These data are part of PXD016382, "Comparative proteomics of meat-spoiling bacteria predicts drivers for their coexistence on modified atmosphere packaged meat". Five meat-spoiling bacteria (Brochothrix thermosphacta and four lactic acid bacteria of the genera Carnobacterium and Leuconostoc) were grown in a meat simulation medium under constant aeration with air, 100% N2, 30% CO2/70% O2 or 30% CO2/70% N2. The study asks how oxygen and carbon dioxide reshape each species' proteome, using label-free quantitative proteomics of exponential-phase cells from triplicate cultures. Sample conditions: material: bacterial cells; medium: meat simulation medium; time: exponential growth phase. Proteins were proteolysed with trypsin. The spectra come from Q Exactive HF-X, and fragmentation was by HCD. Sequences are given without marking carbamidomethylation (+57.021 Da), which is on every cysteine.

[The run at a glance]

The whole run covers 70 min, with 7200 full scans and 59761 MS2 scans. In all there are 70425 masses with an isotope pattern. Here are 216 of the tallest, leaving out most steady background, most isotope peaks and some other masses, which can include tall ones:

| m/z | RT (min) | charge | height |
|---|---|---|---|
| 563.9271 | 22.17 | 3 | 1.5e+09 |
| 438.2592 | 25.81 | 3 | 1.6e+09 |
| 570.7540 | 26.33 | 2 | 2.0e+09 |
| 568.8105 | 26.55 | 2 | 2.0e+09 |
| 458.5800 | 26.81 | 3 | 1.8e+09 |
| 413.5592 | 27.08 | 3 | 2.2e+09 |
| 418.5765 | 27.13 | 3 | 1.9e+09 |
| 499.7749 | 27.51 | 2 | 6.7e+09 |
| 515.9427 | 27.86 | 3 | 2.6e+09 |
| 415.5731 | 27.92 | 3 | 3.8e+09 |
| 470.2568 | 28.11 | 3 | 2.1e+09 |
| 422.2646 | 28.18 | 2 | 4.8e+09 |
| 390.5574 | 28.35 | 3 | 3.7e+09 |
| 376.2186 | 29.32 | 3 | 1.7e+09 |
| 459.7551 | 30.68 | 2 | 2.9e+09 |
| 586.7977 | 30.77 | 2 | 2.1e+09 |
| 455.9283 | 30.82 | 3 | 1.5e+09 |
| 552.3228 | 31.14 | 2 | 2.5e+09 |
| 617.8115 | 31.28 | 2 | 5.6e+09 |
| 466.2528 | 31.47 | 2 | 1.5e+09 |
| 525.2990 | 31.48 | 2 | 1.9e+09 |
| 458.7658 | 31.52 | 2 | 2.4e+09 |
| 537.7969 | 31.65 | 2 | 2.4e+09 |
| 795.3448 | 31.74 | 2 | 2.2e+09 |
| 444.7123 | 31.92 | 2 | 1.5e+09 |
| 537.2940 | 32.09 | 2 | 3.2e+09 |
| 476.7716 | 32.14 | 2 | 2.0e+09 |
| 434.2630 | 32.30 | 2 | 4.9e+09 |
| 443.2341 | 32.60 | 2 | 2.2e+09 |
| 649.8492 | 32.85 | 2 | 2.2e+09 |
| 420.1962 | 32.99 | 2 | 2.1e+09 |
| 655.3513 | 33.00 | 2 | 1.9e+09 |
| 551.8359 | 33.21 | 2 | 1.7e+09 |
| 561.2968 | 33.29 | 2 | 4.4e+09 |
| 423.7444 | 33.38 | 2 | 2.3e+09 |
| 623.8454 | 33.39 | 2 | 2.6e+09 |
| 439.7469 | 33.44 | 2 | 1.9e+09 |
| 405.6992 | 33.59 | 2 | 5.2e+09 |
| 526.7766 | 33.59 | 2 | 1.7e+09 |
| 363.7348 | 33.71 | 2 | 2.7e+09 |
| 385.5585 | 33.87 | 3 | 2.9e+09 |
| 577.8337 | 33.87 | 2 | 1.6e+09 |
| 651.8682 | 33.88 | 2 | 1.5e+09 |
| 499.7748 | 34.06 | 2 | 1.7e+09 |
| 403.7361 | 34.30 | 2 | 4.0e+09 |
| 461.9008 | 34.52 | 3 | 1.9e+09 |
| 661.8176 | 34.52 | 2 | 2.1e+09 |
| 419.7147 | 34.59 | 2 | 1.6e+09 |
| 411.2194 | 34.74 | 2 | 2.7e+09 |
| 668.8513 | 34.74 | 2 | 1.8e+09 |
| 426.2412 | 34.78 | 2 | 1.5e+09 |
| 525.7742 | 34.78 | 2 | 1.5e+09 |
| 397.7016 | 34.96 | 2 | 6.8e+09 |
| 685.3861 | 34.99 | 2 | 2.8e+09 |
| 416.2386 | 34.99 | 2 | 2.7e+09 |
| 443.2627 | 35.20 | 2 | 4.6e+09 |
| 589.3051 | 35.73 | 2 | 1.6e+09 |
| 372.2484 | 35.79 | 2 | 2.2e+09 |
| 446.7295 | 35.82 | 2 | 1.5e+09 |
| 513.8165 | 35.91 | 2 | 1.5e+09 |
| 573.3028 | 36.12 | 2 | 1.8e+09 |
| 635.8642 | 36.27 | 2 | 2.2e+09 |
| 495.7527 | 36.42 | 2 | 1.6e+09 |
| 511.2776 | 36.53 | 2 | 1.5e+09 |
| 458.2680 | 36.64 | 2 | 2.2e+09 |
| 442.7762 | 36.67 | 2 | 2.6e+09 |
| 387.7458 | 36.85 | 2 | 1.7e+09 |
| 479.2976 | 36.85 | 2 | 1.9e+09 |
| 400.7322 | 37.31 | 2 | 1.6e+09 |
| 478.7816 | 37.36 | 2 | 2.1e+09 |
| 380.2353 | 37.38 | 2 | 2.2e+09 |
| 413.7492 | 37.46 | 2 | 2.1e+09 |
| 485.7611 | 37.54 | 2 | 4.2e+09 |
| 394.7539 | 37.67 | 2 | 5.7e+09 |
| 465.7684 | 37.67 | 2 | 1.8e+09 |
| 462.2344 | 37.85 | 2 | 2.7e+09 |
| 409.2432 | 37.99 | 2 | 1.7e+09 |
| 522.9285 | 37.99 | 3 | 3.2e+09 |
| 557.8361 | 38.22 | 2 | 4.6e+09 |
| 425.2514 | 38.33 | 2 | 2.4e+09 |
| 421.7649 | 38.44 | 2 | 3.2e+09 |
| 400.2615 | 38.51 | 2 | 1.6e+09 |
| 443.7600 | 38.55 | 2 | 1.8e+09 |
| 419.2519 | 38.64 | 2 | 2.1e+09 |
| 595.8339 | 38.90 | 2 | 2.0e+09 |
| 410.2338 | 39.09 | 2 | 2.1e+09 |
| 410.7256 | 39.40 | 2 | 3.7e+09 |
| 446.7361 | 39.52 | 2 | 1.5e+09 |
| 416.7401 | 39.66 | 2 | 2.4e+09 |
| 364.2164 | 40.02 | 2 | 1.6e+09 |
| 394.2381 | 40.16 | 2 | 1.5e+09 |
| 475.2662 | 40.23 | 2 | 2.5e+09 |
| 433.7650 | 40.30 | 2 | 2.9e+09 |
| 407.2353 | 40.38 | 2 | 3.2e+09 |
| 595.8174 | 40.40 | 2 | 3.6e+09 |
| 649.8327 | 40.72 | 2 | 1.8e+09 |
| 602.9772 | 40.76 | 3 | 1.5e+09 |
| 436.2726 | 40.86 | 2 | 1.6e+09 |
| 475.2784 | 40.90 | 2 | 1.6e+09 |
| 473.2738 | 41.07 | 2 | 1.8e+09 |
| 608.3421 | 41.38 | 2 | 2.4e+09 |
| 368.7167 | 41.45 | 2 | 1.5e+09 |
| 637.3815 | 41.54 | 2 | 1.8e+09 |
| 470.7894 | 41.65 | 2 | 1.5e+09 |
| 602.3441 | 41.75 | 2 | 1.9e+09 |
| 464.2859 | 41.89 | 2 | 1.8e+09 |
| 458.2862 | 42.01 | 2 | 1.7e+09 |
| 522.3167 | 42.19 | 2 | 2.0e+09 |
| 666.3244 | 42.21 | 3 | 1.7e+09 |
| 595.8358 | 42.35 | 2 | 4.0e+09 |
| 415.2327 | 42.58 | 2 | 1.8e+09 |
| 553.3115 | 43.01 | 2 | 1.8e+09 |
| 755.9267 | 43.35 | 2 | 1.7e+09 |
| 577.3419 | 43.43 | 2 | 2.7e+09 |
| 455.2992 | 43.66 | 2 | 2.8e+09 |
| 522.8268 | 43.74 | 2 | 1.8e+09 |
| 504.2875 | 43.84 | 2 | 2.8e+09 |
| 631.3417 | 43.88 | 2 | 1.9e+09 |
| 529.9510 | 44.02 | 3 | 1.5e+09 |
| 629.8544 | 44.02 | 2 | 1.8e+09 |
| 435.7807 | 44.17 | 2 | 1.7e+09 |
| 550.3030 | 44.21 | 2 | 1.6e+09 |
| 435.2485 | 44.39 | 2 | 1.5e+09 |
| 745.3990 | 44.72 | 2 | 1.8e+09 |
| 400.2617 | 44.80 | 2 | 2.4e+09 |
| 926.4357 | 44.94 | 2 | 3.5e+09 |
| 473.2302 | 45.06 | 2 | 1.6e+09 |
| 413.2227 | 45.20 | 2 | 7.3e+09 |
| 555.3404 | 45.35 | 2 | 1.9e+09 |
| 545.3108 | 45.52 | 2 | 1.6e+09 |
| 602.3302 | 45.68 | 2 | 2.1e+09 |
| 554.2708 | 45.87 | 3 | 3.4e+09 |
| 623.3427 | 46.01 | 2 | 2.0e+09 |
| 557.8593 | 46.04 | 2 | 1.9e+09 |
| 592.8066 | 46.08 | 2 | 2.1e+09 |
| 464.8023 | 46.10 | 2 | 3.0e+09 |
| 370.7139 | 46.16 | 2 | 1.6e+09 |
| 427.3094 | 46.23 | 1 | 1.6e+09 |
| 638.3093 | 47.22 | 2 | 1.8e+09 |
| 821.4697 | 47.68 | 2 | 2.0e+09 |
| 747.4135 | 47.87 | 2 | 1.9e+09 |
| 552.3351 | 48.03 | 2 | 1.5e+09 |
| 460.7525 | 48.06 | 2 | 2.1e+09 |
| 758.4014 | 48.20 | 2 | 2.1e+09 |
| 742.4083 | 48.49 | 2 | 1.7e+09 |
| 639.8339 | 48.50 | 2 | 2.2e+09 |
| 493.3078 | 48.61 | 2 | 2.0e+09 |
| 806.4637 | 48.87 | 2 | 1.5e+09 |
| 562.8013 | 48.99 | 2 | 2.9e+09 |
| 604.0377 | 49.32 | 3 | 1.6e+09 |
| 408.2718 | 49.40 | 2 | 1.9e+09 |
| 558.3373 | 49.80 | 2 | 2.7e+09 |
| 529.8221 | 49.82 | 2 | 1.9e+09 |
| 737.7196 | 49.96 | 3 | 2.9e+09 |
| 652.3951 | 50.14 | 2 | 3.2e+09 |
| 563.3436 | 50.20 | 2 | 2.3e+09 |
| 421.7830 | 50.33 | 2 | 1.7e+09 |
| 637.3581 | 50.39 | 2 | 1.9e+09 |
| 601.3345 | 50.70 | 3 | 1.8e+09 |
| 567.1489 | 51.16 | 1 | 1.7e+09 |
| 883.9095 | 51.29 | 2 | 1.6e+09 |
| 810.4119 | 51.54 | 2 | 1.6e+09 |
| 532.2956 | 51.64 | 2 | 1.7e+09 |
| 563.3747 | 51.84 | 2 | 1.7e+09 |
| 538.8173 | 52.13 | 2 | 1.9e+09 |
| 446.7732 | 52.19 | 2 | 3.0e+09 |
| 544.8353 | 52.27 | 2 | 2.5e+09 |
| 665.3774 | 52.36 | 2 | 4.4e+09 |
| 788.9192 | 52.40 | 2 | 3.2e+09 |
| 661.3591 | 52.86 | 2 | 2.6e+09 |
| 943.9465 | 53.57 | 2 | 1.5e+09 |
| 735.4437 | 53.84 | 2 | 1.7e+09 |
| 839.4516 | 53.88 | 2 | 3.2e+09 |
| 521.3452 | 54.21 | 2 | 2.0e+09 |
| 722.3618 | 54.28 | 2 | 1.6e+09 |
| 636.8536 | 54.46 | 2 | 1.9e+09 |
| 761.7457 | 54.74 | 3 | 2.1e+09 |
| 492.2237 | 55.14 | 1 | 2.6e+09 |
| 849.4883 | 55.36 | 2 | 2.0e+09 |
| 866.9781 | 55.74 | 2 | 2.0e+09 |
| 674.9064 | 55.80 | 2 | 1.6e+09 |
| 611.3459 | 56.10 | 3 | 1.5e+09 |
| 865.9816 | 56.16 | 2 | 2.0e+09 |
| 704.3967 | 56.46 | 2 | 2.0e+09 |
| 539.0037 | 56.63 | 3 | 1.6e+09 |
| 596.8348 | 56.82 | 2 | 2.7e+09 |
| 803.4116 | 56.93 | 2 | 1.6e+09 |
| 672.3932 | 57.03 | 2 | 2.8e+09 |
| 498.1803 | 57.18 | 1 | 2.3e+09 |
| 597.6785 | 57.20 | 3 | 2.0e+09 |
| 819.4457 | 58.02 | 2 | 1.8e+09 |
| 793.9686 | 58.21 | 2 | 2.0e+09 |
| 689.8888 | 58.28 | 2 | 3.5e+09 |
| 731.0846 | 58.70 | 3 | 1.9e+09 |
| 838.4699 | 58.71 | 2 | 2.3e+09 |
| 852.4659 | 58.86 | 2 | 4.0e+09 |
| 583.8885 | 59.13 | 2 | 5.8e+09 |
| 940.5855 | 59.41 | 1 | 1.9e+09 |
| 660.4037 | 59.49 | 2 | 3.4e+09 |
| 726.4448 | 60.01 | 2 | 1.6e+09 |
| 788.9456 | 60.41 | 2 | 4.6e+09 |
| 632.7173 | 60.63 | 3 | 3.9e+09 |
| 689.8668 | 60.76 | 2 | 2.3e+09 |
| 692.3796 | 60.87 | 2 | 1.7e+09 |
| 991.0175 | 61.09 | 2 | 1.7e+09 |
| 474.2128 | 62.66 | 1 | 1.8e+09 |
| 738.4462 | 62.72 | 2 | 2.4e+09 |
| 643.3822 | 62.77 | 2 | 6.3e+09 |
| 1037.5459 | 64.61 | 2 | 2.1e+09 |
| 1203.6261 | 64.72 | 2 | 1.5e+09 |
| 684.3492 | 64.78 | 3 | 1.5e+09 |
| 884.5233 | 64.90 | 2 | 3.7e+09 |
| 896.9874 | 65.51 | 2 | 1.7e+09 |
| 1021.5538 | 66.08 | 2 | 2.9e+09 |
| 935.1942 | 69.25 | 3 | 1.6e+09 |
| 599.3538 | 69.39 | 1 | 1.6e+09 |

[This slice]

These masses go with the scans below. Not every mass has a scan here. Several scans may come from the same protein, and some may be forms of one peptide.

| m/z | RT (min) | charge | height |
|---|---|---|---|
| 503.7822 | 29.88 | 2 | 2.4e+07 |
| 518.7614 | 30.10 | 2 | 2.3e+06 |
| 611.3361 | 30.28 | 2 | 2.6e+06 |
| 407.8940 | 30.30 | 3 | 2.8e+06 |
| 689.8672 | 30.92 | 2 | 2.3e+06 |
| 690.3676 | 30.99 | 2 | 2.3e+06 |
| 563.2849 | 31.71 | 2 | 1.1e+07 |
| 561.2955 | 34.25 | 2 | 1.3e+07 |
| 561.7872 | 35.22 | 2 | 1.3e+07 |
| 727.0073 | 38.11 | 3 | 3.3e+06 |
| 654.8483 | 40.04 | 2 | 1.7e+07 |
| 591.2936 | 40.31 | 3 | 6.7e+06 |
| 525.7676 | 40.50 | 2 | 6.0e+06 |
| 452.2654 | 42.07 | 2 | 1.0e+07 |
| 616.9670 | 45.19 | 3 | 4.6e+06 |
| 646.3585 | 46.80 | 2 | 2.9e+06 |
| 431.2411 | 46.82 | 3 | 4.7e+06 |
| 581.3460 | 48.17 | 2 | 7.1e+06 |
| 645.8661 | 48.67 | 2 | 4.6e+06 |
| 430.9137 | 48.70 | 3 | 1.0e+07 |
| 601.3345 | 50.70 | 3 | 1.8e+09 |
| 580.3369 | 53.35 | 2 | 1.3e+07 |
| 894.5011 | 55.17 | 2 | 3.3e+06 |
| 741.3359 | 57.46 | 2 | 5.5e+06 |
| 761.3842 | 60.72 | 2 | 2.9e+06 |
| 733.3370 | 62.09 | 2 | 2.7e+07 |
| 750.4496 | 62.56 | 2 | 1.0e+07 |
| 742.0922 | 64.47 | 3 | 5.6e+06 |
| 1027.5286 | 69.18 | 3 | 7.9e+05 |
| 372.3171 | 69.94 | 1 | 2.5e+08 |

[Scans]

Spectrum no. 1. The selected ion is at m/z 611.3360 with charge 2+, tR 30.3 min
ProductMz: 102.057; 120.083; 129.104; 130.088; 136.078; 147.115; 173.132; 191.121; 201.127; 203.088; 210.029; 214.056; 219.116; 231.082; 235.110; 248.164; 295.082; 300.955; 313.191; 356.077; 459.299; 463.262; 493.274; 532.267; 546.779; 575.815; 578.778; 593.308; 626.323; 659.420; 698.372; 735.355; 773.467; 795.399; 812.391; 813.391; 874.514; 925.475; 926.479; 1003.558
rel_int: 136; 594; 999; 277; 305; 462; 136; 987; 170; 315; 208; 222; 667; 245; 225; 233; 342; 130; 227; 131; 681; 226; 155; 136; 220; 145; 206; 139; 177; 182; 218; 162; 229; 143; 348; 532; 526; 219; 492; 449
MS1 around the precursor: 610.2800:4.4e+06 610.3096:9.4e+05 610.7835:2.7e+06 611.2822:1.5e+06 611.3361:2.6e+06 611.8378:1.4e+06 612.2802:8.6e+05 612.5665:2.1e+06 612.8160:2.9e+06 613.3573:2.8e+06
Putative peptide: AFETNSLPSKK - confident, 99%
From: Polysaccharide deacetylase (CNY62_02980, A0A291BW83)
Peak labels: 147.115 -> y1; 459.299 -> y4; 659.420 -> y6; 773.467 -> y7; 874.514 -> y8; 1003.558 -> y9; 575.815 -> y10++; 219.116 -> b2; 129.104 -> y1-H2O; 130.088 -> y1-NH3; 493.274 -> y9-H2O++; 191.121 -> a2; 173.132 -> SL-CO internal; 201.127 -> SL internal; 313.191 -> PSK internal; 102.057 -> imm. E; 120.083 -> imm. F

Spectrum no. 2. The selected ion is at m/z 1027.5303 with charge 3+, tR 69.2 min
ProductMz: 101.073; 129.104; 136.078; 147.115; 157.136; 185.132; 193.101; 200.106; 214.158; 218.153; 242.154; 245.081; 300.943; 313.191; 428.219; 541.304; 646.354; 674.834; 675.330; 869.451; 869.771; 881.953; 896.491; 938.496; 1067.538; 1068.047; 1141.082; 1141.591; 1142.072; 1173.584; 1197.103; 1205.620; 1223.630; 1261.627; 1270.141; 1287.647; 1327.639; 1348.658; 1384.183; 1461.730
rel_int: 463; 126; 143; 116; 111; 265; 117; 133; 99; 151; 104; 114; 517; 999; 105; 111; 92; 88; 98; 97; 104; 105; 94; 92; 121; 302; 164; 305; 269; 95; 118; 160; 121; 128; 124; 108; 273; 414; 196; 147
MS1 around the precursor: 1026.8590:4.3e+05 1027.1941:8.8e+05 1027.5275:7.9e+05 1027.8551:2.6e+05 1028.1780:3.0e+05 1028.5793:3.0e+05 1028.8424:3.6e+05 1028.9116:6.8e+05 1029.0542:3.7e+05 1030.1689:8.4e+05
Putative peptide: LAQIDEQFGN[Deamidated]SLSTLISDSYHIEEAVAK isolated at M+1 - tentative, 50%; else LAQIDEQ[Deamidated]FGNSLSTLISDSYHIEEAVAK isolated at M+1 - tentative, 40%
From: Alanine dehydrogenase (ald, A0A1D2KR64)
Peak labels for the leading candidate: 147.115 -> y1; 218.153 -> y2; 646.354 -> y6; 896.491 -> y8; 1261.627 -> y11; 1348.658 -> y12; 674.834 -> y12++; 1461.730 -> y13; 881.953 -> y16++; 938.496 -> y17++; 1068.047 -> y20++; 1141.591 -> y21++; 1205.620 -> y22++; 1270.141 -> y23++; 1327.639 -> y24++; 1384.183 -> y25++; 185.132 -> b2; 313.191 -> b3; 541.304 -> b5; 129.104 -> y1-H2O; 1197.103 -> y22-NH3++; 157.136 -> a2; 200.106 -> AQ internal; 214.158 -> QI-CO internal; 242.154 -> QI internal; 245.081 -> DE internal; 428.219 -> AQID internal; 101.073 -> imm. Q; 136.078 -> imm. Y; 675.330 -> y12++ M+1

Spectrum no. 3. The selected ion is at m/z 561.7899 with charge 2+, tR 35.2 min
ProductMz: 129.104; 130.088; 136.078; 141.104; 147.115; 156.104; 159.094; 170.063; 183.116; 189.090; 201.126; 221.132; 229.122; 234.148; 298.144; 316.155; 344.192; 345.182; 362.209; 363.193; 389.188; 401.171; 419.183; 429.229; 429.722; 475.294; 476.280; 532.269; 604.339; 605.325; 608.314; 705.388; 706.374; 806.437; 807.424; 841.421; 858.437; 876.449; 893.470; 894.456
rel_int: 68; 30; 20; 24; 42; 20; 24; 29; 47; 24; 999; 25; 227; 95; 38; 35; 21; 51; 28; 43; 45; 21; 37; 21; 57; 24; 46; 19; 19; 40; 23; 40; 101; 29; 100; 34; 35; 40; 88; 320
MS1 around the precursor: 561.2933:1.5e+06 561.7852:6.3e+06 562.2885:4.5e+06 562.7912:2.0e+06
Putative peptide: DLSTTEIQ[Deamidated]SK - fairly confident, 95%
From: Large ribosomal subunit protein uL29 (rpmC, A0A1D2L5H8)
Peak labels: 147.115 -> y1; 234.148 -> y2; 363.193 -> y3; 476.280 -> y4; 605.325 -> y5; 706.374 -> y6; 807.424 -> y7; 894.456 -> y8; 229.122 -> b2; 316.155 -> b3; 129.104 -> y1-H2O; 130.088 -> y1-NH3; 345.182 -> y3-H2O; 876.449 -> y8-H2O; 298.144 -> b3-H2O; 201.126 -> a2; 189.090 -> ST internal; 419.183 -> STTE internal

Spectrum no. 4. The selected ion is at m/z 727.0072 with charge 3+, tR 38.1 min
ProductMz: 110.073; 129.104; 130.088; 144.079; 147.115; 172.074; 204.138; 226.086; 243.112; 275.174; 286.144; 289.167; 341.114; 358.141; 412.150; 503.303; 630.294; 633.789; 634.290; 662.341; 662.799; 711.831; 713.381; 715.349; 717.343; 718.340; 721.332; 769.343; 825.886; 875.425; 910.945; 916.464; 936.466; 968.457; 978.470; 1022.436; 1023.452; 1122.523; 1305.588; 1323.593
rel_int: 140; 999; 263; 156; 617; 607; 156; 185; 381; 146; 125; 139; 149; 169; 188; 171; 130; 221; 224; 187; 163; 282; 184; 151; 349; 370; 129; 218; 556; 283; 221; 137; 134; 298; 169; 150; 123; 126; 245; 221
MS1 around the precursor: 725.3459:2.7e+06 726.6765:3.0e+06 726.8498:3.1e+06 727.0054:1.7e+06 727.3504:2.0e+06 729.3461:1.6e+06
Putative peptide: NGADAVIDYHDNM[Oxidation]TEQLQK isolated at M+1 - confident, 99%
From: Zinc-type alcohol dehydrogenase-like protein (CNY62_09460, A0A1D2K872)
Peak labels: 147.115 -> y1; 275.174 -> y2; 1122.523 -> y9; 630.294 -> y10++; 711.831 -> y11++; 769.343 -> y12++; 825.886 -> y13++; 875.425 -> y14++; 910.945 -> y15++; 968.457 -> y16++; 172.074 -> b2; 243.112 -> b3; 358.141 -> b4; 129.104 -> y1-H2O; 130.088 -> y1-NH3; 226.086 -> b3-NH3; 341.114 -> b4-NH3; 412.150 -> b5-NH3; 144.079 -> a2; 286.144 -> DAV internal; 110.073 -> imm. H

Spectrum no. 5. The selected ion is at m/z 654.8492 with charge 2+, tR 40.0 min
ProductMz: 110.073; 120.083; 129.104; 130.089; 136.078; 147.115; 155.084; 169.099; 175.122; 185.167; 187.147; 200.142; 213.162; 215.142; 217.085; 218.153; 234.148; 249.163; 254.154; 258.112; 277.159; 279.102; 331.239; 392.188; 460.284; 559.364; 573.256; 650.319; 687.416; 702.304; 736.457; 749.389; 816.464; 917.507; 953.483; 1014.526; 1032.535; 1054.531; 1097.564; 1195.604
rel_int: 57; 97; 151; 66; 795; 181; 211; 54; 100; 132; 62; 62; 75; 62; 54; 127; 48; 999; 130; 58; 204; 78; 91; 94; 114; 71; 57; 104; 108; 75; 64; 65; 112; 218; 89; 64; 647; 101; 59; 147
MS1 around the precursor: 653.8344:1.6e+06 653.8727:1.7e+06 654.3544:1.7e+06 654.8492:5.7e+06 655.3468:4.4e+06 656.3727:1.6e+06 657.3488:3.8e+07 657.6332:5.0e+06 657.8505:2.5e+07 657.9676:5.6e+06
Putative peptide: LYDTEQVEIAK - confident, 99%
From: Uncharacterized protein (CNY62_03800, A0A1D2LQ36)
Peak labels: 147.115 -> y1; 218.153 -> y2; 331.239 -> y3; 460.284 -> y4; 687.416 -> y6; 816.464 -> y7; 917.507 -> y8; 1032.535 -> y9; 1195.604 -> y10; 277.159 -> b2; 392.188 -> b3; 129.104 -> y1-H2O; 130.089 -> y1-NH3; 200.142 -> y2-H2O; 1014.526 -> y9-H2O; 249.163 -> a2; 217.085 -> DT internal; 258.112 -> EQ internal; 279.102 -> YD internal; 136.078 -> imm. Y

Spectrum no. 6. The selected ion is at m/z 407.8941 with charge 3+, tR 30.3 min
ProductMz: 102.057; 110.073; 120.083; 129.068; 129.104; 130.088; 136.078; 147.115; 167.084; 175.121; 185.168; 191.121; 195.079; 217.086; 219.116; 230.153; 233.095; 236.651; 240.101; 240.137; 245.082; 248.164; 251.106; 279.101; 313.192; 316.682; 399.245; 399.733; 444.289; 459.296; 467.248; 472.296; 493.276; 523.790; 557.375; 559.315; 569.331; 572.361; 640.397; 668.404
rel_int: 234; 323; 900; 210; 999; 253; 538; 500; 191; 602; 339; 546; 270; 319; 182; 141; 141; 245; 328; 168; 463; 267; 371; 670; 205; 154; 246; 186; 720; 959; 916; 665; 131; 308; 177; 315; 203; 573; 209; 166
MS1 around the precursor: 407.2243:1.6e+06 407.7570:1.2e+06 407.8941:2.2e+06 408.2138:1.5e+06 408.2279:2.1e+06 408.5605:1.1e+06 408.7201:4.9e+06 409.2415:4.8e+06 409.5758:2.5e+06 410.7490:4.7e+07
The same neutral mass as scan 1, at another charge and at about the same time. The peaks in common include scan 1's b2, y1 and y4.
Putative peptide: AFETNSLPSKK - fairly confident, 90%
From: Polysaccharide deacetylase (CNY62_02980, A0A291BW83)
Peak labels: 147.115 -> y1; 459.296 -> y4; 230.153 -> y4++; 219.116 -> b2; 130.088 -> y1-NH3; 493.276 -> y9-H2O++; 191.121 -> a2; 120.083 -> imm. F

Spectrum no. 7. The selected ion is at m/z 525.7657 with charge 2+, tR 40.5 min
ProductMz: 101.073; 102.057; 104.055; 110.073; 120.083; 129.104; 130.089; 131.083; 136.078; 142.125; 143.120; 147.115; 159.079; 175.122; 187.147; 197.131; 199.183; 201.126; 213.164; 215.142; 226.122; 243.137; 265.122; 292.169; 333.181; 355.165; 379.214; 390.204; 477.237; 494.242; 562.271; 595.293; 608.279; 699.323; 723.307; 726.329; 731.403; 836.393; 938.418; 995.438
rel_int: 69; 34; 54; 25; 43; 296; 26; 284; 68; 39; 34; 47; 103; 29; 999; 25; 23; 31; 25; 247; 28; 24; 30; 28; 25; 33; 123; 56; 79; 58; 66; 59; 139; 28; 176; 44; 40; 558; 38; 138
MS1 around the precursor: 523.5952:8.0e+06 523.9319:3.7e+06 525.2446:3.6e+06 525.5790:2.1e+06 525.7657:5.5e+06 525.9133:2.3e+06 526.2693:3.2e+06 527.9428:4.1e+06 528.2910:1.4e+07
Putative peptide: TILDMSGGEK - fairly confident, 90%
From: Cell division protein FtsK (CNY62_00040, A0A291KJB9)
Peak labels: 147.115 -> y1; 333.181 -> y3; 390.204 -> y4; 477.237 -> y5; 608.279 -> y6; 723.307 -> y7; 836.393 -> y8; 215.142 -> b2; 129.104 -> y1-H2O; 130.089 -> y1-NH3; 197.131 -> b2-H2O; 187.147 -> a2; 102.057 -> imm. E; 104.055 -> imm. M
Probable second peptide in the scan: SAEYKGPDMTDFGR (3+), giving 159.079 -> b2; 175.122 -> y1; 379.214 -> y3; 494.242 -> y4; 595.293 -> y5; 726.329 -> y6; 938.418 -> y8; 995.438 -> y9

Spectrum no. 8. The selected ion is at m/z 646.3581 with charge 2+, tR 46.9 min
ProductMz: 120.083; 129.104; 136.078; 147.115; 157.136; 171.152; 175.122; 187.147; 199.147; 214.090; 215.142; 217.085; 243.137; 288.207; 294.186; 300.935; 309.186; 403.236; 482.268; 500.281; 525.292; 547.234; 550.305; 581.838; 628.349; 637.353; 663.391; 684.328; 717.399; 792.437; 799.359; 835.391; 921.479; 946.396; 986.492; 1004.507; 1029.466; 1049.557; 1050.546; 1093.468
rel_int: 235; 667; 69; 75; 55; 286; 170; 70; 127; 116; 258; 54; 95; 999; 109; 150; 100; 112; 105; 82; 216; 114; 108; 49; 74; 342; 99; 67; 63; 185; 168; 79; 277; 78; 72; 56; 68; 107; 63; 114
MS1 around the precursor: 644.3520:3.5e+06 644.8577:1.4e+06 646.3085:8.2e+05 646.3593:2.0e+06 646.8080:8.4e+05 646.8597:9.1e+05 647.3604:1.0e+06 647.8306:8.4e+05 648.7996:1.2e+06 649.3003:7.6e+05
Putative peptide: ELKEELFN[Deamidated]LR - confident, 99%
From: Large ribosomal subunit protein uL29 (rpmC, A0A1D2L5H8)
Peak labels: 175.122 -> y1; 288.207 -> y2; 403.236 -> y3; 550.305 -> y4; 663.391 -> y5; 792.437 -> y6; 921.479 -> y7; 525.292 -> y8++; 581.838 -> y9++; 243.137 -> b2; 500.281 -> b4; 1004.507 -> b8; 482.268 -> b4-H2O; 986.492 -> b8-H2O; 215.142 -> a2; 637.353 -> parent-H2O++; 120.083 -> imm. F

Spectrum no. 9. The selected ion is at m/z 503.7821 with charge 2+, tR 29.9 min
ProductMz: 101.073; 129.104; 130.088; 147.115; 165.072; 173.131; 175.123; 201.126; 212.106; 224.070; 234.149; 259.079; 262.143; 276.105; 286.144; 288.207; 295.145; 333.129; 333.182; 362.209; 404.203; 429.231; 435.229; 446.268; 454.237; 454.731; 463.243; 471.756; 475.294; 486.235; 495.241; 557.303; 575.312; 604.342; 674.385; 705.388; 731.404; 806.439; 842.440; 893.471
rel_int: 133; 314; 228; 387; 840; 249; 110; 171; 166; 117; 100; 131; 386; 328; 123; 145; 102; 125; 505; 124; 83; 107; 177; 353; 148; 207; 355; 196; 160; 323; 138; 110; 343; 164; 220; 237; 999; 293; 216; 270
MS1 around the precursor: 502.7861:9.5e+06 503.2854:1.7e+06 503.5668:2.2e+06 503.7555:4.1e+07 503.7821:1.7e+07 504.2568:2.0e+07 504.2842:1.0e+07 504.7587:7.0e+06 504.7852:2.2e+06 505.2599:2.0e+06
Putative peptide: LSTTEIQSK - confident, 99%
From: Large ribosomal subunit protein uL29 (rpmC, A0A1D2L5H8)
Peak labels: 147.115 -> y1; 234.149 -> y2; 362.209 -> y3; 475.294 -> y4; 604.342 -> y5; 705.388 -> y6; 806.439 -> y7; 893.471 -> y8; 201.126 -> b2; 129.104 -> y1-H2O; 130.088 -> y1-NH3; 842.440 -> b8-H2O; 173.131 -> a2; 101.073 -> imm. Q

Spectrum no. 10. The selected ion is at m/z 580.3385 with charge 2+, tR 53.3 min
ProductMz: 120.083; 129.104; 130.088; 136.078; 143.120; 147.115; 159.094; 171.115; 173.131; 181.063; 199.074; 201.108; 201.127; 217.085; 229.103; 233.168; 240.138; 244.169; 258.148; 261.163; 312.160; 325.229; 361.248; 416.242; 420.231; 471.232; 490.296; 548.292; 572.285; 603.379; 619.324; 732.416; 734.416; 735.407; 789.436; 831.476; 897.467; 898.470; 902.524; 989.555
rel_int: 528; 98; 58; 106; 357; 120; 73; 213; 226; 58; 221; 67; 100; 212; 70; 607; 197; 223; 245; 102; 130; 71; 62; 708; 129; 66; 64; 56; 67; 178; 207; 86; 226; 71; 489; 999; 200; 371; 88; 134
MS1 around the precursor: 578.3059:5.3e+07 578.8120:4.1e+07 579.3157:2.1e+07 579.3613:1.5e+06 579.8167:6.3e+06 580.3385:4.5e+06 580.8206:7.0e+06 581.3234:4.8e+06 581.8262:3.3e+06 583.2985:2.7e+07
Putative peptide: GLSLGIAQWSK - confident, 99%
From: Uncharacterized protein (CNY62_03800, A0A1D2LQ36)
Peak labels: 147.115 -> y1; 420.231 -> y3; 548.292 -> y4; 619.324 -> y5; 732.416 -> y6; 789.436 -> y7; 902.524 -> y8; 989.555 -> y9; 171.115 -> b2; 258.148 -> b3; 129.104 -> y1-H2O; 130.088 -> y1-NH3; 240.138 -> b3-H2O; 143.120 -> a2; 159.094 -> imm. W
Probable second peptide in the scan: ESIPMLETLK (2+), giving 217.085 -> b2; 361.248 -> y3; 490.296 -> y4; 603.379 -> y5; 831.476 -> y7

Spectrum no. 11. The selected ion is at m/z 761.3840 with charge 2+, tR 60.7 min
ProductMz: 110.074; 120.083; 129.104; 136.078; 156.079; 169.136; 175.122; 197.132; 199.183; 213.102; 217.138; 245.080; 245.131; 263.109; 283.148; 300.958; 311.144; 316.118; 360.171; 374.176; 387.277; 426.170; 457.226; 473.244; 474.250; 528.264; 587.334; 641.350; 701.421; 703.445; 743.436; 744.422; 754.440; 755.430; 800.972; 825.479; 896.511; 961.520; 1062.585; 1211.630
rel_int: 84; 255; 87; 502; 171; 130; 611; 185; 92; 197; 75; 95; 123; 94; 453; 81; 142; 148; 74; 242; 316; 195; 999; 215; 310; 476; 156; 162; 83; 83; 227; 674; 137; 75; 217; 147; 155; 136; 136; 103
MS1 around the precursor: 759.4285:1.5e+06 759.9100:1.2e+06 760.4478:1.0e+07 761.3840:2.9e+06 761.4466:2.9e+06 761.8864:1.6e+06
Putative peptide: YFDEAAALIAPFGH - confident, 99%
From: Zinc-type alcohol dehydrogenase-like protein (CNY62_09460, A0A1D2K872)
Peak labels: 156.079 -> y1; 213.102 -> y2; 360.171 -> y3; 457.226 -> y4; 528.264 -> y5; 641.350 -> y6; 754.440 -> y7; 825.479 -> y8; 896.511 -> y9; 1211.630 -> y12; 311.144 -> b2; 426.170 -> b3; 283.148 -> a2; 217.138 -> PF-CO internal; 245.080 -> DE internal; 245.131 -> PF internal; 263.109 -> FD internal; 316.118 -> DEA internal; 110.074 -> imm. H; 120.083 -> imm. F; 136.078 -> imm. Y

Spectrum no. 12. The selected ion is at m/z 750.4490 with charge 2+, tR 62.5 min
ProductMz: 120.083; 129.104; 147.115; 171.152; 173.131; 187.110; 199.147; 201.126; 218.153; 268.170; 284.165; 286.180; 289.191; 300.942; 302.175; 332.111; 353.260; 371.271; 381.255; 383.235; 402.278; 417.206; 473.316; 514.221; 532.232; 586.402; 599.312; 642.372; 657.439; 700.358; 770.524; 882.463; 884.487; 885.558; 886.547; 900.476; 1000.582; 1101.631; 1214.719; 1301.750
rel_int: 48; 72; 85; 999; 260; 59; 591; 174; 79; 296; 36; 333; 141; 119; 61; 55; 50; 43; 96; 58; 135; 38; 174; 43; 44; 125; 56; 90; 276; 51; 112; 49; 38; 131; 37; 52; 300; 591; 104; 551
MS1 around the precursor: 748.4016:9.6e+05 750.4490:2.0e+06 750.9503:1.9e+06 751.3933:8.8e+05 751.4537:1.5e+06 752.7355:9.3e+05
Putative peptide: VVSLTDDIALALAAK - confident, 99%
From: Cell division protein FtsK (CNY62_00040, A0A291KJB9)
Peak labels: 147.115 -> y1; 218.153 -> y2; 289.191 -> y3; 402.278 -> y4; 473.316 -> y5; 586.402 -> y6; 657.439 -> y7; 770.524 -> y8; 885.558 -> y9; 1000.582 -> y10; 1101.631 -> y11; 1214.719 -> y12; 1301.750 -> y13; 199.147 -> b2; 286.180 -> b3; 129.104 -> y1-H2O; 201.126 -> y2-NH3; 642.372 -> y13-H2O++; 268.170 -> b3-H2O; 381.255 -> b4-H2O; 171.152 -> a2; 187.110 -> VS internal; 284.165 -> SLT-H2O internal; 302.175 -> SLT internal; 332.111 -> TDD internal; 417.206 -> SLTD internal

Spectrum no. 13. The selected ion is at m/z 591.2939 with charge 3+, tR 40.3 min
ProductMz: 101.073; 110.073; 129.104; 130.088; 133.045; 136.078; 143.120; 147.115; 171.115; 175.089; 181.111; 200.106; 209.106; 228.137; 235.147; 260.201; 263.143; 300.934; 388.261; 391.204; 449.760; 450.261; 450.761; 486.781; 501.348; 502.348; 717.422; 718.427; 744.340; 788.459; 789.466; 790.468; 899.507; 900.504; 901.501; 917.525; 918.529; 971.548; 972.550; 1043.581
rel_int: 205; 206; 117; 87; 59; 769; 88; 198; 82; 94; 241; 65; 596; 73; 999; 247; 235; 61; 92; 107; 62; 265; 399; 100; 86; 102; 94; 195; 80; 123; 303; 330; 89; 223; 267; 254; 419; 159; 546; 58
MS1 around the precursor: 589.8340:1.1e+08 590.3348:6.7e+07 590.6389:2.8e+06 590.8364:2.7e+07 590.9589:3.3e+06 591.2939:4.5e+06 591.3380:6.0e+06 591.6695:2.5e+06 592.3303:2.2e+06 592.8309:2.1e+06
Putative peptide: LGICTNNEHIDEDIK isolated at M+1 - tentative, 50%
From: Uncharacterized protein (CNY62_03800, A0A1D2LQ36), if the peptide is right
Peak labels: 147.115 -> y1; 260.201 -> y2; 744.340 -> y12++; 171.115 -> b2; 130.088 -> y1-NH3; 143.120 -> a2; 110.073 -> imm. H

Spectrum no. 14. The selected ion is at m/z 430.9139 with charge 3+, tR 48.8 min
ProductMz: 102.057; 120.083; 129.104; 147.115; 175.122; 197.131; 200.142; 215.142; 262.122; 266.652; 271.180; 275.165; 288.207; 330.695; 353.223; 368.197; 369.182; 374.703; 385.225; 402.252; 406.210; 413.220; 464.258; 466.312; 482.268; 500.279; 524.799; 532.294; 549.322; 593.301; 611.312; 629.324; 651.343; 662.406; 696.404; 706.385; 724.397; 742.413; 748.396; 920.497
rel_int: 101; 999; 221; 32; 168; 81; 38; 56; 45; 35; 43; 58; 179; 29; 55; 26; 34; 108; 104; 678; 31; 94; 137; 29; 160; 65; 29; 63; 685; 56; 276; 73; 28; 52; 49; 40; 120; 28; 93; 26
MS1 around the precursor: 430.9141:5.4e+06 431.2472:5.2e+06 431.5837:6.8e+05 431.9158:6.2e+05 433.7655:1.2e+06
Against scan 8, this peptide measures about 0.98 Da lighter. Recurring here: scan 8's b4, y1 and y2. Moved by the same mass, divided by the ion's charge: scan 8's y3 to 402.252, y4 to 549.322, y5 to 662.406, y7 to 920.497, y8++ to 524.799.
Putative peptide: ELKEELFNLR - confident, 99%
From: Large ribosomal subunit protein uL29 (rpmC, A0A1D2L5H8)
Peak labels: 175.122 -> y1; 288.207 -> y2; 402.252 -> y3; 549.322 -> y4; 275.165 -> y4++; 662.406 -> y5; 920.497 -> y7; 524.799 -> y8++; 500.279 -> b4; 629.324 -> b5; 742.413 -> b6; 271.180 -> y2-NH3; 385.225 -> y3-NH3; 532.294 -> y4-NH3; 266.652 -> y4-NH3++; 353.223 -> b3-H2O; 482.268 -> b4-H2O; 611.312 -> b5-H2O; 724.397 -> b6-H2O; 102.057 -> a1; 215.142 -> a2; 262.122 -> FN internal; 120.083 -> imm. F

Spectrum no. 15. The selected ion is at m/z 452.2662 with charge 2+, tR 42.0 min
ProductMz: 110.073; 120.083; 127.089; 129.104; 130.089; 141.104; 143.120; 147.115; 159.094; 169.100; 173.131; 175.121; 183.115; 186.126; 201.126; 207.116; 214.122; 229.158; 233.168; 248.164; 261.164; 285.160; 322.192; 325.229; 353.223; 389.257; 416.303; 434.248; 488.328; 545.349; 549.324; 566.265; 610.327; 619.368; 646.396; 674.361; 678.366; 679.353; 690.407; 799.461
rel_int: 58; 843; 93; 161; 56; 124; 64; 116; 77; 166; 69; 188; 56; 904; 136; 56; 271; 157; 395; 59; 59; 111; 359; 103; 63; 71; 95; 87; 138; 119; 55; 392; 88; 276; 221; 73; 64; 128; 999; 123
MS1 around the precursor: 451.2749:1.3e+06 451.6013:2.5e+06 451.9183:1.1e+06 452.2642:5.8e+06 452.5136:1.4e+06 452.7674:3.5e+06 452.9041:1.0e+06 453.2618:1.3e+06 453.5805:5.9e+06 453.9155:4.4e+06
Putative peptide: NVAMVTLR - confident, 99%
From: Cell division protein FtsK (CNY62_00040, A0A291KJB9)
Peak labels: 175.121 -> y1; 389.257 -> y3; 488.328 -> y4; 619.368 -> y5; 690.407 -> y6; 214.122 -> b2; 285.160 -> b3; 186.126 -> a2

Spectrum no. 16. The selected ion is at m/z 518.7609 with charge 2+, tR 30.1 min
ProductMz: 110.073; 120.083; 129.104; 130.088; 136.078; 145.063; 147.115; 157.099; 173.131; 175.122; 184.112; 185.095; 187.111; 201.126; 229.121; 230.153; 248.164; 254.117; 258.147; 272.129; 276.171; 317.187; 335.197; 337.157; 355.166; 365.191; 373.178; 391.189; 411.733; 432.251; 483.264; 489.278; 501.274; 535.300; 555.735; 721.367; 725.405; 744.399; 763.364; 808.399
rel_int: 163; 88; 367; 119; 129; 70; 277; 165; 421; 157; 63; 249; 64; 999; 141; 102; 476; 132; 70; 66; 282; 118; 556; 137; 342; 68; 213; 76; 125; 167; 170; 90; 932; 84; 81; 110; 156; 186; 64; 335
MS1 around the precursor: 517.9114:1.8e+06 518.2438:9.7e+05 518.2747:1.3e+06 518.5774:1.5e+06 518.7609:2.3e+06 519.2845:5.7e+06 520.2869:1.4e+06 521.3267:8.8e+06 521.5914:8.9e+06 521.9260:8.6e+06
Putative peptide: DISGEAVM[Oxidation]AK - confident, 99%
From: Cell division protein FtsK (CNY62_00040, A0A291KJB9)
Peak labels: 147.115 -> y1; 365.191 -> y3; 535.300 -> y5; 721.367 -> y7; 808.399 -> y8; 229.121 -> b2; 373.178 -> b4; 129.104 -> y1-H2O; 130.088 -> y1-NH3; 744.399 -> y8-CH4SO; 355.166 -> b4-H2O; 201.126 -> a2; 258.147 -> ISG internal

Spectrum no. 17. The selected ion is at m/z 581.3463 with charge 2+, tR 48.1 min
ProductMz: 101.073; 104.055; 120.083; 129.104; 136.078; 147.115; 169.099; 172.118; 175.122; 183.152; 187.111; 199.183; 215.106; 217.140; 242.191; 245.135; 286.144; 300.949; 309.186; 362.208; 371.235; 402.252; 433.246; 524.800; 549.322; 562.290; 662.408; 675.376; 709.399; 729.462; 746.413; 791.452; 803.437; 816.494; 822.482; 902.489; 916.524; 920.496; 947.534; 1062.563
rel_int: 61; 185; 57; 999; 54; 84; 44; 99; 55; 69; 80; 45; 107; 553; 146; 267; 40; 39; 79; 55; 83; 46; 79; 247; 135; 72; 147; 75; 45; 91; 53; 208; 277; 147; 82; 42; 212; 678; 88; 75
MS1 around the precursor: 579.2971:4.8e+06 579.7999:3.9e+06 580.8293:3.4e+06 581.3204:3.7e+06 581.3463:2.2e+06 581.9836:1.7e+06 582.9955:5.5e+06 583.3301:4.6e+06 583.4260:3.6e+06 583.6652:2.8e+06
Relative to scan 14, the neutral mass is about 129.04 Da lighter. Recurring here: that scan's y1, y3, y4, y5, y7 and y8++. Shifted by that mass: scan 14's b4 to 371.235 (b3 here).
Putative peptide: LKEELFNLR - confident, 99%
From: Large ribosomal subunit protein uL29 (rpmC, A0A1D2L5H8)
Peak labels: 175.122 -> y1; 402.252 -> y3; 549.322 -> y4; 662.408 -> y5; 791.452 -> y6; 920.496 -> y7; 524.800 -> y8++; 242.191 -> b2; 371.235 -> b3; 902.489 -> y7-H2O; 120.083 -> imm. F

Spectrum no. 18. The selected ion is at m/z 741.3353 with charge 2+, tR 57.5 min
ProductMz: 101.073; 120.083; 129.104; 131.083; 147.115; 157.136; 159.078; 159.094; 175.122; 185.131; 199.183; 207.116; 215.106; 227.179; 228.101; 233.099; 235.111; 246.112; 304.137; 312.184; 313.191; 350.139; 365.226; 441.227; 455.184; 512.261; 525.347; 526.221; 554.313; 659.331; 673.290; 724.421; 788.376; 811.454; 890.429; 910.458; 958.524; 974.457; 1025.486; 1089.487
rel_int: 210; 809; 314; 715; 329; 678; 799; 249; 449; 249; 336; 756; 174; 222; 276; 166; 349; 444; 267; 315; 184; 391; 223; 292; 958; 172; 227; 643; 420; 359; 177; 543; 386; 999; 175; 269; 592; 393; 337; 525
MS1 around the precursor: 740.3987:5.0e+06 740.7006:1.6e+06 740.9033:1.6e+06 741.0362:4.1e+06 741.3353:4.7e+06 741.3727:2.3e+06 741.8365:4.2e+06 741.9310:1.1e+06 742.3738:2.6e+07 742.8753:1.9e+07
Putative peptide: SASFDWEFM[Oxidation]FAK - confident, 99%
From: Zinc-type alcohol dehydrogenase-like protein (CNY62_09460, A0A1D2K872)
Peak labels: 147.115 -> y1; 365.226 -> y3; 512.261 -> y4; 659.331 -> y5; 788.376 -> y6; 974.457 -> y7; 1089.487 -> y8; 159.078 -> b2; 246.112 -> b3; 129.104 -> y1-H2O; 910.458 -> y7-CH4SO; 1025.486 -> y8-CH4SO; 228.101 -> b3-H2O; 131.083 -> a2; 350.139 -> SFD internal; 120.083 -> imm. F; 159.094 -> imm. W

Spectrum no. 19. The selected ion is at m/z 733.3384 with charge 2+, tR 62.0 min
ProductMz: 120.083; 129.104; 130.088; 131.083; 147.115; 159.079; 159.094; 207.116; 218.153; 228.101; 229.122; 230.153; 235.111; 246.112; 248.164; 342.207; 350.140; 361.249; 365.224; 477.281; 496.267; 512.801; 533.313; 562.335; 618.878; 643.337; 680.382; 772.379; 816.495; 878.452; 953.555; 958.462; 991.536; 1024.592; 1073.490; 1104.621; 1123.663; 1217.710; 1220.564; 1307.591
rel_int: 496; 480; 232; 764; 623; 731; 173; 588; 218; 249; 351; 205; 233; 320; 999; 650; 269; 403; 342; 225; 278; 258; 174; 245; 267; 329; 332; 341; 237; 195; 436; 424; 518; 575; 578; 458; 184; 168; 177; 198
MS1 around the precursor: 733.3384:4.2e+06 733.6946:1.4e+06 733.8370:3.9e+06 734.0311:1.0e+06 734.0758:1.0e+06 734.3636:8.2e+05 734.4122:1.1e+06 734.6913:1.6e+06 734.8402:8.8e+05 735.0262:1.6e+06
Against scan 18, this peptide measures about 15.99 Da lighter. The peaks in common include that scan's b2, b3, y1 and y3. Shifted by that mass: scan 18's y4 to 496.267, y5 to 643.337, y6 to 772.379, y7 to 958.462, y8 to 1073.490.
Putative peptide: SASFDWEFMFAK - confident, 99%
From: Zinc-type alcohol dehydrogenase-like protein (CNY62_09460, A0A1D2K872)
Peak labels: 147.115 -> y1; 218.153 -> y2; 365.224 -> y3; 496.267 -> y4; 643.337 -> y5; 772.379 -> y6; 958.462 -> y7; 1073.490 -> y8; 1220.564 -> y9; 1307.591 -> y10; 159.079 -> b2; 246.112 -> b3; 129.104 -> y1-H2O; 130.088 -> y1-NH3; 228.101 -> b3-H2O; 131.083 -> a2; 207.116 -> SF-CO internal; 235.111 -> SF internal; 350.140 -> SFD internal; 120.083 -> imm. F; 159.094 -> imm. W

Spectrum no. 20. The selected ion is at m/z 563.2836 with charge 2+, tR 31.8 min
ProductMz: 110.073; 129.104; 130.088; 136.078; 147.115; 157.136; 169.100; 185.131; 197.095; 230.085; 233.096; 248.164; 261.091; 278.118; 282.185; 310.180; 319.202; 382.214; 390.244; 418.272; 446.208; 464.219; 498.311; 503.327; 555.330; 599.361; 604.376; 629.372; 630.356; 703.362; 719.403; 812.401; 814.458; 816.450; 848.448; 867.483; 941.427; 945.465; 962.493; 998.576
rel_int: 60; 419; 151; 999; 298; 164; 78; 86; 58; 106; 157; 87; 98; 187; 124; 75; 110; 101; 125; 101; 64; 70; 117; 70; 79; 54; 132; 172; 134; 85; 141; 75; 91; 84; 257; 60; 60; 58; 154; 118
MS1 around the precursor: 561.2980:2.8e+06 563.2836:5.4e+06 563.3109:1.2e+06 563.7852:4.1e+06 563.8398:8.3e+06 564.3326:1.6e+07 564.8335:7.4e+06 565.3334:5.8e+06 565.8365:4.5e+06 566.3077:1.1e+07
Putative peptide: YNEDTLAATK - confident, 99%
From: Polysaccharide deacetylase (CNY62_02980, A0A291BW83)
Peak labels: 147.115 -> y1; 248.164 -> y2; 319.202 -> y3; 390.244 -> y4; 503.327 -> y5; 604.376 -> y6; 719.403 -> y7; 848.448 -> y8; 962.493 -> y9; 278.118 -> b2; 129.104 -> y1-H2O; 130.088 -> y1-NH3; 945.465 -> y9-NH3; 261.091 -> b2-NH3; 157.136 -> LA-CO internal; 185.131 -> LA internal; 136.078 -> imm. Y
Probable second peptide in the scan: KGVNVPNASIK (2+), giving 418.272 -> y4; 498.311 -> b5; 629.372 -> y6; 867.483 -> b9; 998.576 -> y10

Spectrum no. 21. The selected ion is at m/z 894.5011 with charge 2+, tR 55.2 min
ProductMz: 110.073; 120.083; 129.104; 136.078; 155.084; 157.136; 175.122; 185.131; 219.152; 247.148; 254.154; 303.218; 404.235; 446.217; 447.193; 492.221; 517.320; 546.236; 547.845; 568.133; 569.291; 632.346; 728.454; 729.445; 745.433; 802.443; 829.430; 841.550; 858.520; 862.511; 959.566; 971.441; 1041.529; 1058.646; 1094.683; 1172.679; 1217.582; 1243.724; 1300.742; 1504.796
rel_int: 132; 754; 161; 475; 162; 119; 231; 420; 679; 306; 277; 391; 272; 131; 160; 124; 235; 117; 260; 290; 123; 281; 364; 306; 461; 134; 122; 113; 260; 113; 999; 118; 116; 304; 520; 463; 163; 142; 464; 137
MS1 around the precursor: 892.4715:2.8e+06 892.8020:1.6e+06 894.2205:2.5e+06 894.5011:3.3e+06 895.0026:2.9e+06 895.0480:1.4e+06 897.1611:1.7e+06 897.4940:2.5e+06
Putative peptide: IAVGM[Oxidation]GANVTILDISAAR - confident, 99%
From: Alanine dehydrogenase (ald, A0A1D2KR64)
Peak labels: 175.122 -> y1; 404.235 -> y4; 517.320 -> y5; 632.346 -> y6; 745.433 -> y7; 858.520 -> y8; 959.566 -> y9; 1058.646 -> y10; 1172.679 -> y11; 1243.724 -> y12; 1300.742 -> y13; 1504.796 -> y15; 802.443 -> y16++; 185.131 -> b2; 829.430 -> b9; 157.136 -> a2

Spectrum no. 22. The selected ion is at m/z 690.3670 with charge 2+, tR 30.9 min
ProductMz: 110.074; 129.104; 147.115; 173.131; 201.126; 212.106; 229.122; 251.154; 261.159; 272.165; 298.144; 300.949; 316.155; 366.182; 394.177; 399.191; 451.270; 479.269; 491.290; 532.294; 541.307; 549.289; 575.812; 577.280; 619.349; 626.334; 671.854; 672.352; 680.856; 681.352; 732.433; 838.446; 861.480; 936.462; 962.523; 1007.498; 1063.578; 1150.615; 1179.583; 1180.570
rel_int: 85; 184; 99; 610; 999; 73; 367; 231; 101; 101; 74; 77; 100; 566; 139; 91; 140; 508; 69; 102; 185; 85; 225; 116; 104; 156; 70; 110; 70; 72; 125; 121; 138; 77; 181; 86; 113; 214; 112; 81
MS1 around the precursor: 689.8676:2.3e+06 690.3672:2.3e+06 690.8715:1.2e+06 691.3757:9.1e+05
Putative peptide: DLSTTEIQSKEK isolated at M+1 - confident, 99%
From: Large ribosomal subunit protein uL29 (rpmC, A0A1D2L5H8)
Peak labels: 147.115 -> y1; 491.290 -> y4; 619.349 -> y5; 732.433 -> y6; 861.480 -> y7; 962.523 -> y8; 1063.578 -> y9; 532.294 -> y9++; 1150.615 -> y10; 575.812 -> y10++; 229.122 -> b2; 316.155 -> b3; 129.104 -> y1-H2O; 298.144 -> b3-H2O; 399.191 -> b4-H2O; 201.126 -> a2; 680.856 -> parent-H2O++; 681.352 -> parent-NH3++

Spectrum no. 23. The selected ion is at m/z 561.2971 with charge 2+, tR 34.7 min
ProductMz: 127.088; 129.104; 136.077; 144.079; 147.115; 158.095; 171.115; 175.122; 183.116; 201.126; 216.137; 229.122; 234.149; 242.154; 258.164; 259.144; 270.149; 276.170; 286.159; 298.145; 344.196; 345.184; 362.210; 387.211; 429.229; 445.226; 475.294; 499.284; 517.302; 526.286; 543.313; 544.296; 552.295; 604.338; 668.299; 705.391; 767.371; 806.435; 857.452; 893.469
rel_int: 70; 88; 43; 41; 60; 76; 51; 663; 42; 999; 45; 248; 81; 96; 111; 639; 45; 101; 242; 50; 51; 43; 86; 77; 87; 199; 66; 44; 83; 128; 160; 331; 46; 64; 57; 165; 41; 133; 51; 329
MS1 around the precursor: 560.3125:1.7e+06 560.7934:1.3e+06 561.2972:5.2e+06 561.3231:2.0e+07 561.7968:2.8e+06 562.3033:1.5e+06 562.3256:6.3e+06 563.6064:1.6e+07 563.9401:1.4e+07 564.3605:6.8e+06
Relative to scan 3, the neutral mass is about 0.99 Da lighter. The peaks in common include that scan's b2, y1 and y2. Shifted by that mass: that scan's y3 to 362.210, y4 to 475.294, y5 to 604.338, y6 to 705.391, y7 to 806.435.
Putative peptide: DLSTTEIQSK - confident, 99%
From: Large ribosomal subunit protein uL29 (rpmC, A0A1D2L5H8)
Peak labels: 147.115 -> y1; 234.149 -> y2; 362.210 -> y3; 475.294 -> y4; 604.338 -> y5; 705.391 -> y6; 806.435 -> y7; 893.469 -> y8; 229.122 -> b2; 129.104 -> y1-H2O; 216.137 -> y2-H2O; 344.196 -> y3-H2O; 345.184 -> y3-NH3; 298.145 -> b3-H2O; 201.126 -> a2; 552.295 -> parent-H2O++

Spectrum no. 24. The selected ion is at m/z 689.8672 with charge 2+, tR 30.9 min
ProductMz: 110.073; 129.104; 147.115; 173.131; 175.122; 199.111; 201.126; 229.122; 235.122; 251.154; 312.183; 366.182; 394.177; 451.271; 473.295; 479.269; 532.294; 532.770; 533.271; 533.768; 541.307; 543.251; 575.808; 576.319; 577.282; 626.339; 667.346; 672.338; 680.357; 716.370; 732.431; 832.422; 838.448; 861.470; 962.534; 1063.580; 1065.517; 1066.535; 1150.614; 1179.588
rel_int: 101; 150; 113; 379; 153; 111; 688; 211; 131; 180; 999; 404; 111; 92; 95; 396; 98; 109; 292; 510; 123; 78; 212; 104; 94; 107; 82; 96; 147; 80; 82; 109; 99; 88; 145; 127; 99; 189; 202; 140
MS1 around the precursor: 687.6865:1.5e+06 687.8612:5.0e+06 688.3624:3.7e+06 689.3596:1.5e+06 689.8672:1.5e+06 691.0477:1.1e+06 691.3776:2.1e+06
Compared with scan 23, this peptide measures about 257.14 Da heavier. The peaks in common include scan 23's b2 and y1. Shifted by that mass: that scan's y4 to 732.431 (y6 here), y6 to 962.534 (y8 here), y7 to 1063.580 (y9 here), y8 to 1150.614 (y10 here).
Putative peptide: DLSTTEIQSKEK - confident, 99%
From: Large ribosomal subunit protein uL29 (rpmC, A0A1D2L5H8)
Peak labels: 147.115 -> y1; 732.431 -> y6; 962.534 -> y8; 1063.580 -> y9; 532.294 -> y9++; 1150.614 -> y10; 575.808 -> y10++; 229.122 -> b2; 129.104 -> y1-H2O; 201.126 -> a2

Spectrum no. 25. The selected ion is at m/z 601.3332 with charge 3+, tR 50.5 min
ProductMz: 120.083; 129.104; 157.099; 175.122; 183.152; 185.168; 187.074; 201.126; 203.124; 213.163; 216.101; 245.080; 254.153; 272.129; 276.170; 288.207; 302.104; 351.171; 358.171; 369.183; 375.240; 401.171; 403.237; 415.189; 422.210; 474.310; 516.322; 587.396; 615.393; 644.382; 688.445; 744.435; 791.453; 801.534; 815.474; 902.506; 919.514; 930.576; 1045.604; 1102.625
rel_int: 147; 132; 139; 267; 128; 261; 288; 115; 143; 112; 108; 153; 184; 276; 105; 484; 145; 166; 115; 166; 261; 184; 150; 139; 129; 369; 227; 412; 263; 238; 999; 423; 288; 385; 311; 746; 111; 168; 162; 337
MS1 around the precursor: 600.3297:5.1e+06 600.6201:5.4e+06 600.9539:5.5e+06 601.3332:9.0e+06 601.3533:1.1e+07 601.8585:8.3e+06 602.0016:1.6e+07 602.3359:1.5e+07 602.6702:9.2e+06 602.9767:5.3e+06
Putative peptide: IPILMYHSISTGNSLR - tentative, 60%
From: Polysaccharide deacetylase (CNY62_02980, A0A291BW83), if the peptide is right
Peak labels: 175.122 -> y1; 288.207 -> y2; 375.240 -> y3; 183.152 -> a2

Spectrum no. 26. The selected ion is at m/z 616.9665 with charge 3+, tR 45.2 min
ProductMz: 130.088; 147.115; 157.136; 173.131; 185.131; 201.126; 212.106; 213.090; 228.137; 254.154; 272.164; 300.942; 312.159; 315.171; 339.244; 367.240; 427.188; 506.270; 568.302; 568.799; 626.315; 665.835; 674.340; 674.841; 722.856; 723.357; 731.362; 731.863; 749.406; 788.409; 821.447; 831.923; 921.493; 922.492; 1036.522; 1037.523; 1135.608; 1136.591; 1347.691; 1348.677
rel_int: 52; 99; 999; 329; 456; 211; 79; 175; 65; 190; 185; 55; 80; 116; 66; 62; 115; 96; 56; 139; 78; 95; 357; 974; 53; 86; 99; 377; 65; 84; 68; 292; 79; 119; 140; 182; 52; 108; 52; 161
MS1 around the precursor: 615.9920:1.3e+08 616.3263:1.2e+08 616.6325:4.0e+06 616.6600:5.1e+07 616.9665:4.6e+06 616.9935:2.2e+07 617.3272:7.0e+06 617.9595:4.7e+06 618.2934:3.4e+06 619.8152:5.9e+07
Putative peptide: HAPVFTVENYDDIDGR isolated at M+1 - tentative, 45%
From: Uncharacterized protein (CNY62_03800, A0A1D2LQ36), if the peptide is right
Peak labels: 427.188 -> y7++

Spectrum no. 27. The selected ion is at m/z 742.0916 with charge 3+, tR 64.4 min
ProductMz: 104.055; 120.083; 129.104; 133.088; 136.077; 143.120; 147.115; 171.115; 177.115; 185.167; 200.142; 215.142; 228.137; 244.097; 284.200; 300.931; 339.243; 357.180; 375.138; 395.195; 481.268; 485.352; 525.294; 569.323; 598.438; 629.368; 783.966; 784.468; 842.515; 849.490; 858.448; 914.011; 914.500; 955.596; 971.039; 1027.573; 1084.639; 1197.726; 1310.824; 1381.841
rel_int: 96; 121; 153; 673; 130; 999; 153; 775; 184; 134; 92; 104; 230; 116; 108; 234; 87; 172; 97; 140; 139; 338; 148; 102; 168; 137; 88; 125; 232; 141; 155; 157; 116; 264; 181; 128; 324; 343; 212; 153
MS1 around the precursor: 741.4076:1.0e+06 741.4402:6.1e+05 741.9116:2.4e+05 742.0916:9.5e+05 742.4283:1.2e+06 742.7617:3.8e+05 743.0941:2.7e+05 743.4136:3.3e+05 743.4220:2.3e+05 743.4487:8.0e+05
Putative peptide: AVLNEMNAALLEIEDLPLKK - confident, 99%
From: Uncharacterized protein (CNY62_03995, A0A1D2LUW1)
Peak labels: 147.115 -> y1; 485.352 -> y4; 598.438 -> y5; 842.515 -> y7; 955.596 -> y8; 1084.639 -> y9; 1197.726 -> y10; 1310.824 -> y11; 1381.841 -> y12; 783.966 -> y14++; 849.490 -> y15++; 914.011 -> y16++; 971.039 -> y17++; 1027.573 -> y18++; 171.115 -> b2; 284.200 -> b3; 129.104 -> y1-H2O; 143.120 -> a2; 200.142 -> LN-CO internal; 228.137 -> LN internal; 244.097 -> NE internal; 339.243 -> PLK internal; 357.180 -> LNE internal; 375.138 -> NEM internal; 104.055 -> imm. M; 784.468 -> y14++ M+1

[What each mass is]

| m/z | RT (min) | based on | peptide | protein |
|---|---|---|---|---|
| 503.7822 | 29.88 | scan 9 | LSTTEIQSK | rpmC |
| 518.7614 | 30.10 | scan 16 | DISGEAVM[Oxidation]AK | Cell division protein FtsK (A0A291KJB9) |
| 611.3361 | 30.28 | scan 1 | AFETNSLPSKK | Polysaccharide deacetylase (A0A291BW83) |
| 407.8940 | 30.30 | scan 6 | AFETNSLPSKK | Polysaccharide deacetylase (A0A291BW83) |
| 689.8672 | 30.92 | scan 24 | DLSTTEIQSKEK | rpmC |
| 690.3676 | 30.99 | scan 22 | DLSTTEIQSKEK isolated at M+1 | rpmC |
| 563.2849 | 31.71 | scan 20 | YNEDTLAATK | Polysaccharide deacetylase (A0A291BW83) |
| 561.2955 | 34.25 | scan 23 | DLSTTEIQSK | rpmC |
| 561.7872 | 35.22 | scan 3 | DLSTTEIQ[Deamidated]SK | rpmC |
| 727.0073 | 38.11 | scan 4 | NGADAVIDYHDNM[Oxidation]TEQLQK isolated at M+1 | Zinc-type alcohol dehydrogenase-like protein (A0A1D2K872) |
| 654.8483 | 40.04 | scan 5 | LYDTEQVEIAK | Uncharacterized protein (A0A1D2LQ36) |
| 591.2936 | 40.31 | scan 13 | LGICTNNEHIDEDIK isolated at M+1 (uncertain) | Uncharacterized protein (A0A1D2LQ36), if the peptide is right |
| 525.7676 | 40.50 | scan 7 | TILDMSGGEK | Cell division protein FtsK (A0A291KJB9) |
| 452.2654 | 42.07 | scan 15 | NVAMVTLR | Cell division protein FtsK (A0A291KJB9) |
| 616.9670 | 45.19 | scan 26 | HAPVFTVENYDDIDGR isolated at M+1 (only a guess) | Uncharacterized protein (A0A1D2LQ36), if the peptide is right |
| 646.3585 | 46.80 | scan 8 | ELKEELFN[Deamidated]LR | rpmC |
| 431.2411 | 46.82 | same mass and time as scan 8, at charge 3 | ELKEELFN[Deamidated]LR | rpmC |
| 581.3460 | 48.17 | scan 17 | LKEELFNLR | rpmC |
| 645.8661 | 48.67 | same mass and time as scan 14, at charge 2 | ELKEELFNLR | rpmC |
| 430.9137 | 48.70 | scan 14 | ELKEELFNLR | rpmC |
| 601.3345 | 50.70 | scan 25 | IPILMYHSISTGNSLR (uncertain) | Polysaccharide deacetylase (A0A291BW83), if the peptide is right |
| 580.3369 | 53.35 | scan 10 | GLSLGIAQWSK | Uncharacterized protein (A0A1D2LQ36) |
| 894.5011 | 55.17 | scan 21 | IAVGM[Oxidation]GANVTILDISAAR | ald |
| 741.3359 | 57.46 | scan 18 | SASFDWEFM[Oxidation]FAK | Zinc-type alcohol dehydrogenase-like protein (A0A1D2K872) |
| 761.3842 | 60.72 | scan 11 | YFDEAAALIAPFGH | Zinc-type alcohol dehydrogenase-like protein (A0A1D2K872) |
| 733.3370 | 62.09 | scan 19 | SASFDWEFMFAK | Zinc-type alcohol dehydrogenase-like protein (A0A1D2K872) |
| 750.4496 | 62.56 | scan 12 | VVSLTDDIALALAAK | Cell division protein FtsK (A0A291KJB9) |
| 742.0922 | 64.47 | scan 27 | AVLNEMNAALLEIEDLPLKK | Uncharacterized protein (A0A1D2LUW1) |
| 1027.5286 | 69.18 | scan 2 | LAQIDEQFGN[Deamidated]SLSTLISDSYHIEEAVAK isolated at M+1 (uncertain) | ald |
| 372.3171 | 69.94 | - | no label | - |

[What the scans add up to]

- Scans 1, 6 and 20: 2 peptides of Polysaccharide deacetylase (CNY62_02980, A0A291BW83). These scans cover residues 105-115 and 220-229 of its 275 residues. Scan 25 may belong here too.
- Scans 2 and 21: 2 peptides of Alanine dehydrogenase (ald, A0A1D2KR64). These scans cover residues 185-230 of its 371 residues.
- Scans 3, 8, 9, 14, 17, 22, 23 and 24: 5 peptides of Large ribosomal subunit protein uL29 (rpmC, A0A1D2L5H8). These scans cover residues 8-29 of its 63 residues.
- Scans 4, 11, 18 and 19: 3 peptides of Zinc-type alcohol dehydrogenase-like protein (CNY62_09460, A0A1D2K872). These scans cover residues 198-216, 234-247 and 267-278 of its 347 residues.
- Scans 5 and 10: 2 peptides of Uncharacterized protein (CNY62_03800, A0A1D2LQ36). These scans cover residues 34-44 and 97-107 of its 159 residues. Scans 13 and 26 may belong here too.
- Scans 7, 12, 15 and 16: 4 peptides of Cell division protein FtsK (CNY62_00040, A0A291KJB9). These scans cover residues 325-339, 361-368, 390-399 and 590-599 of its 729 residues.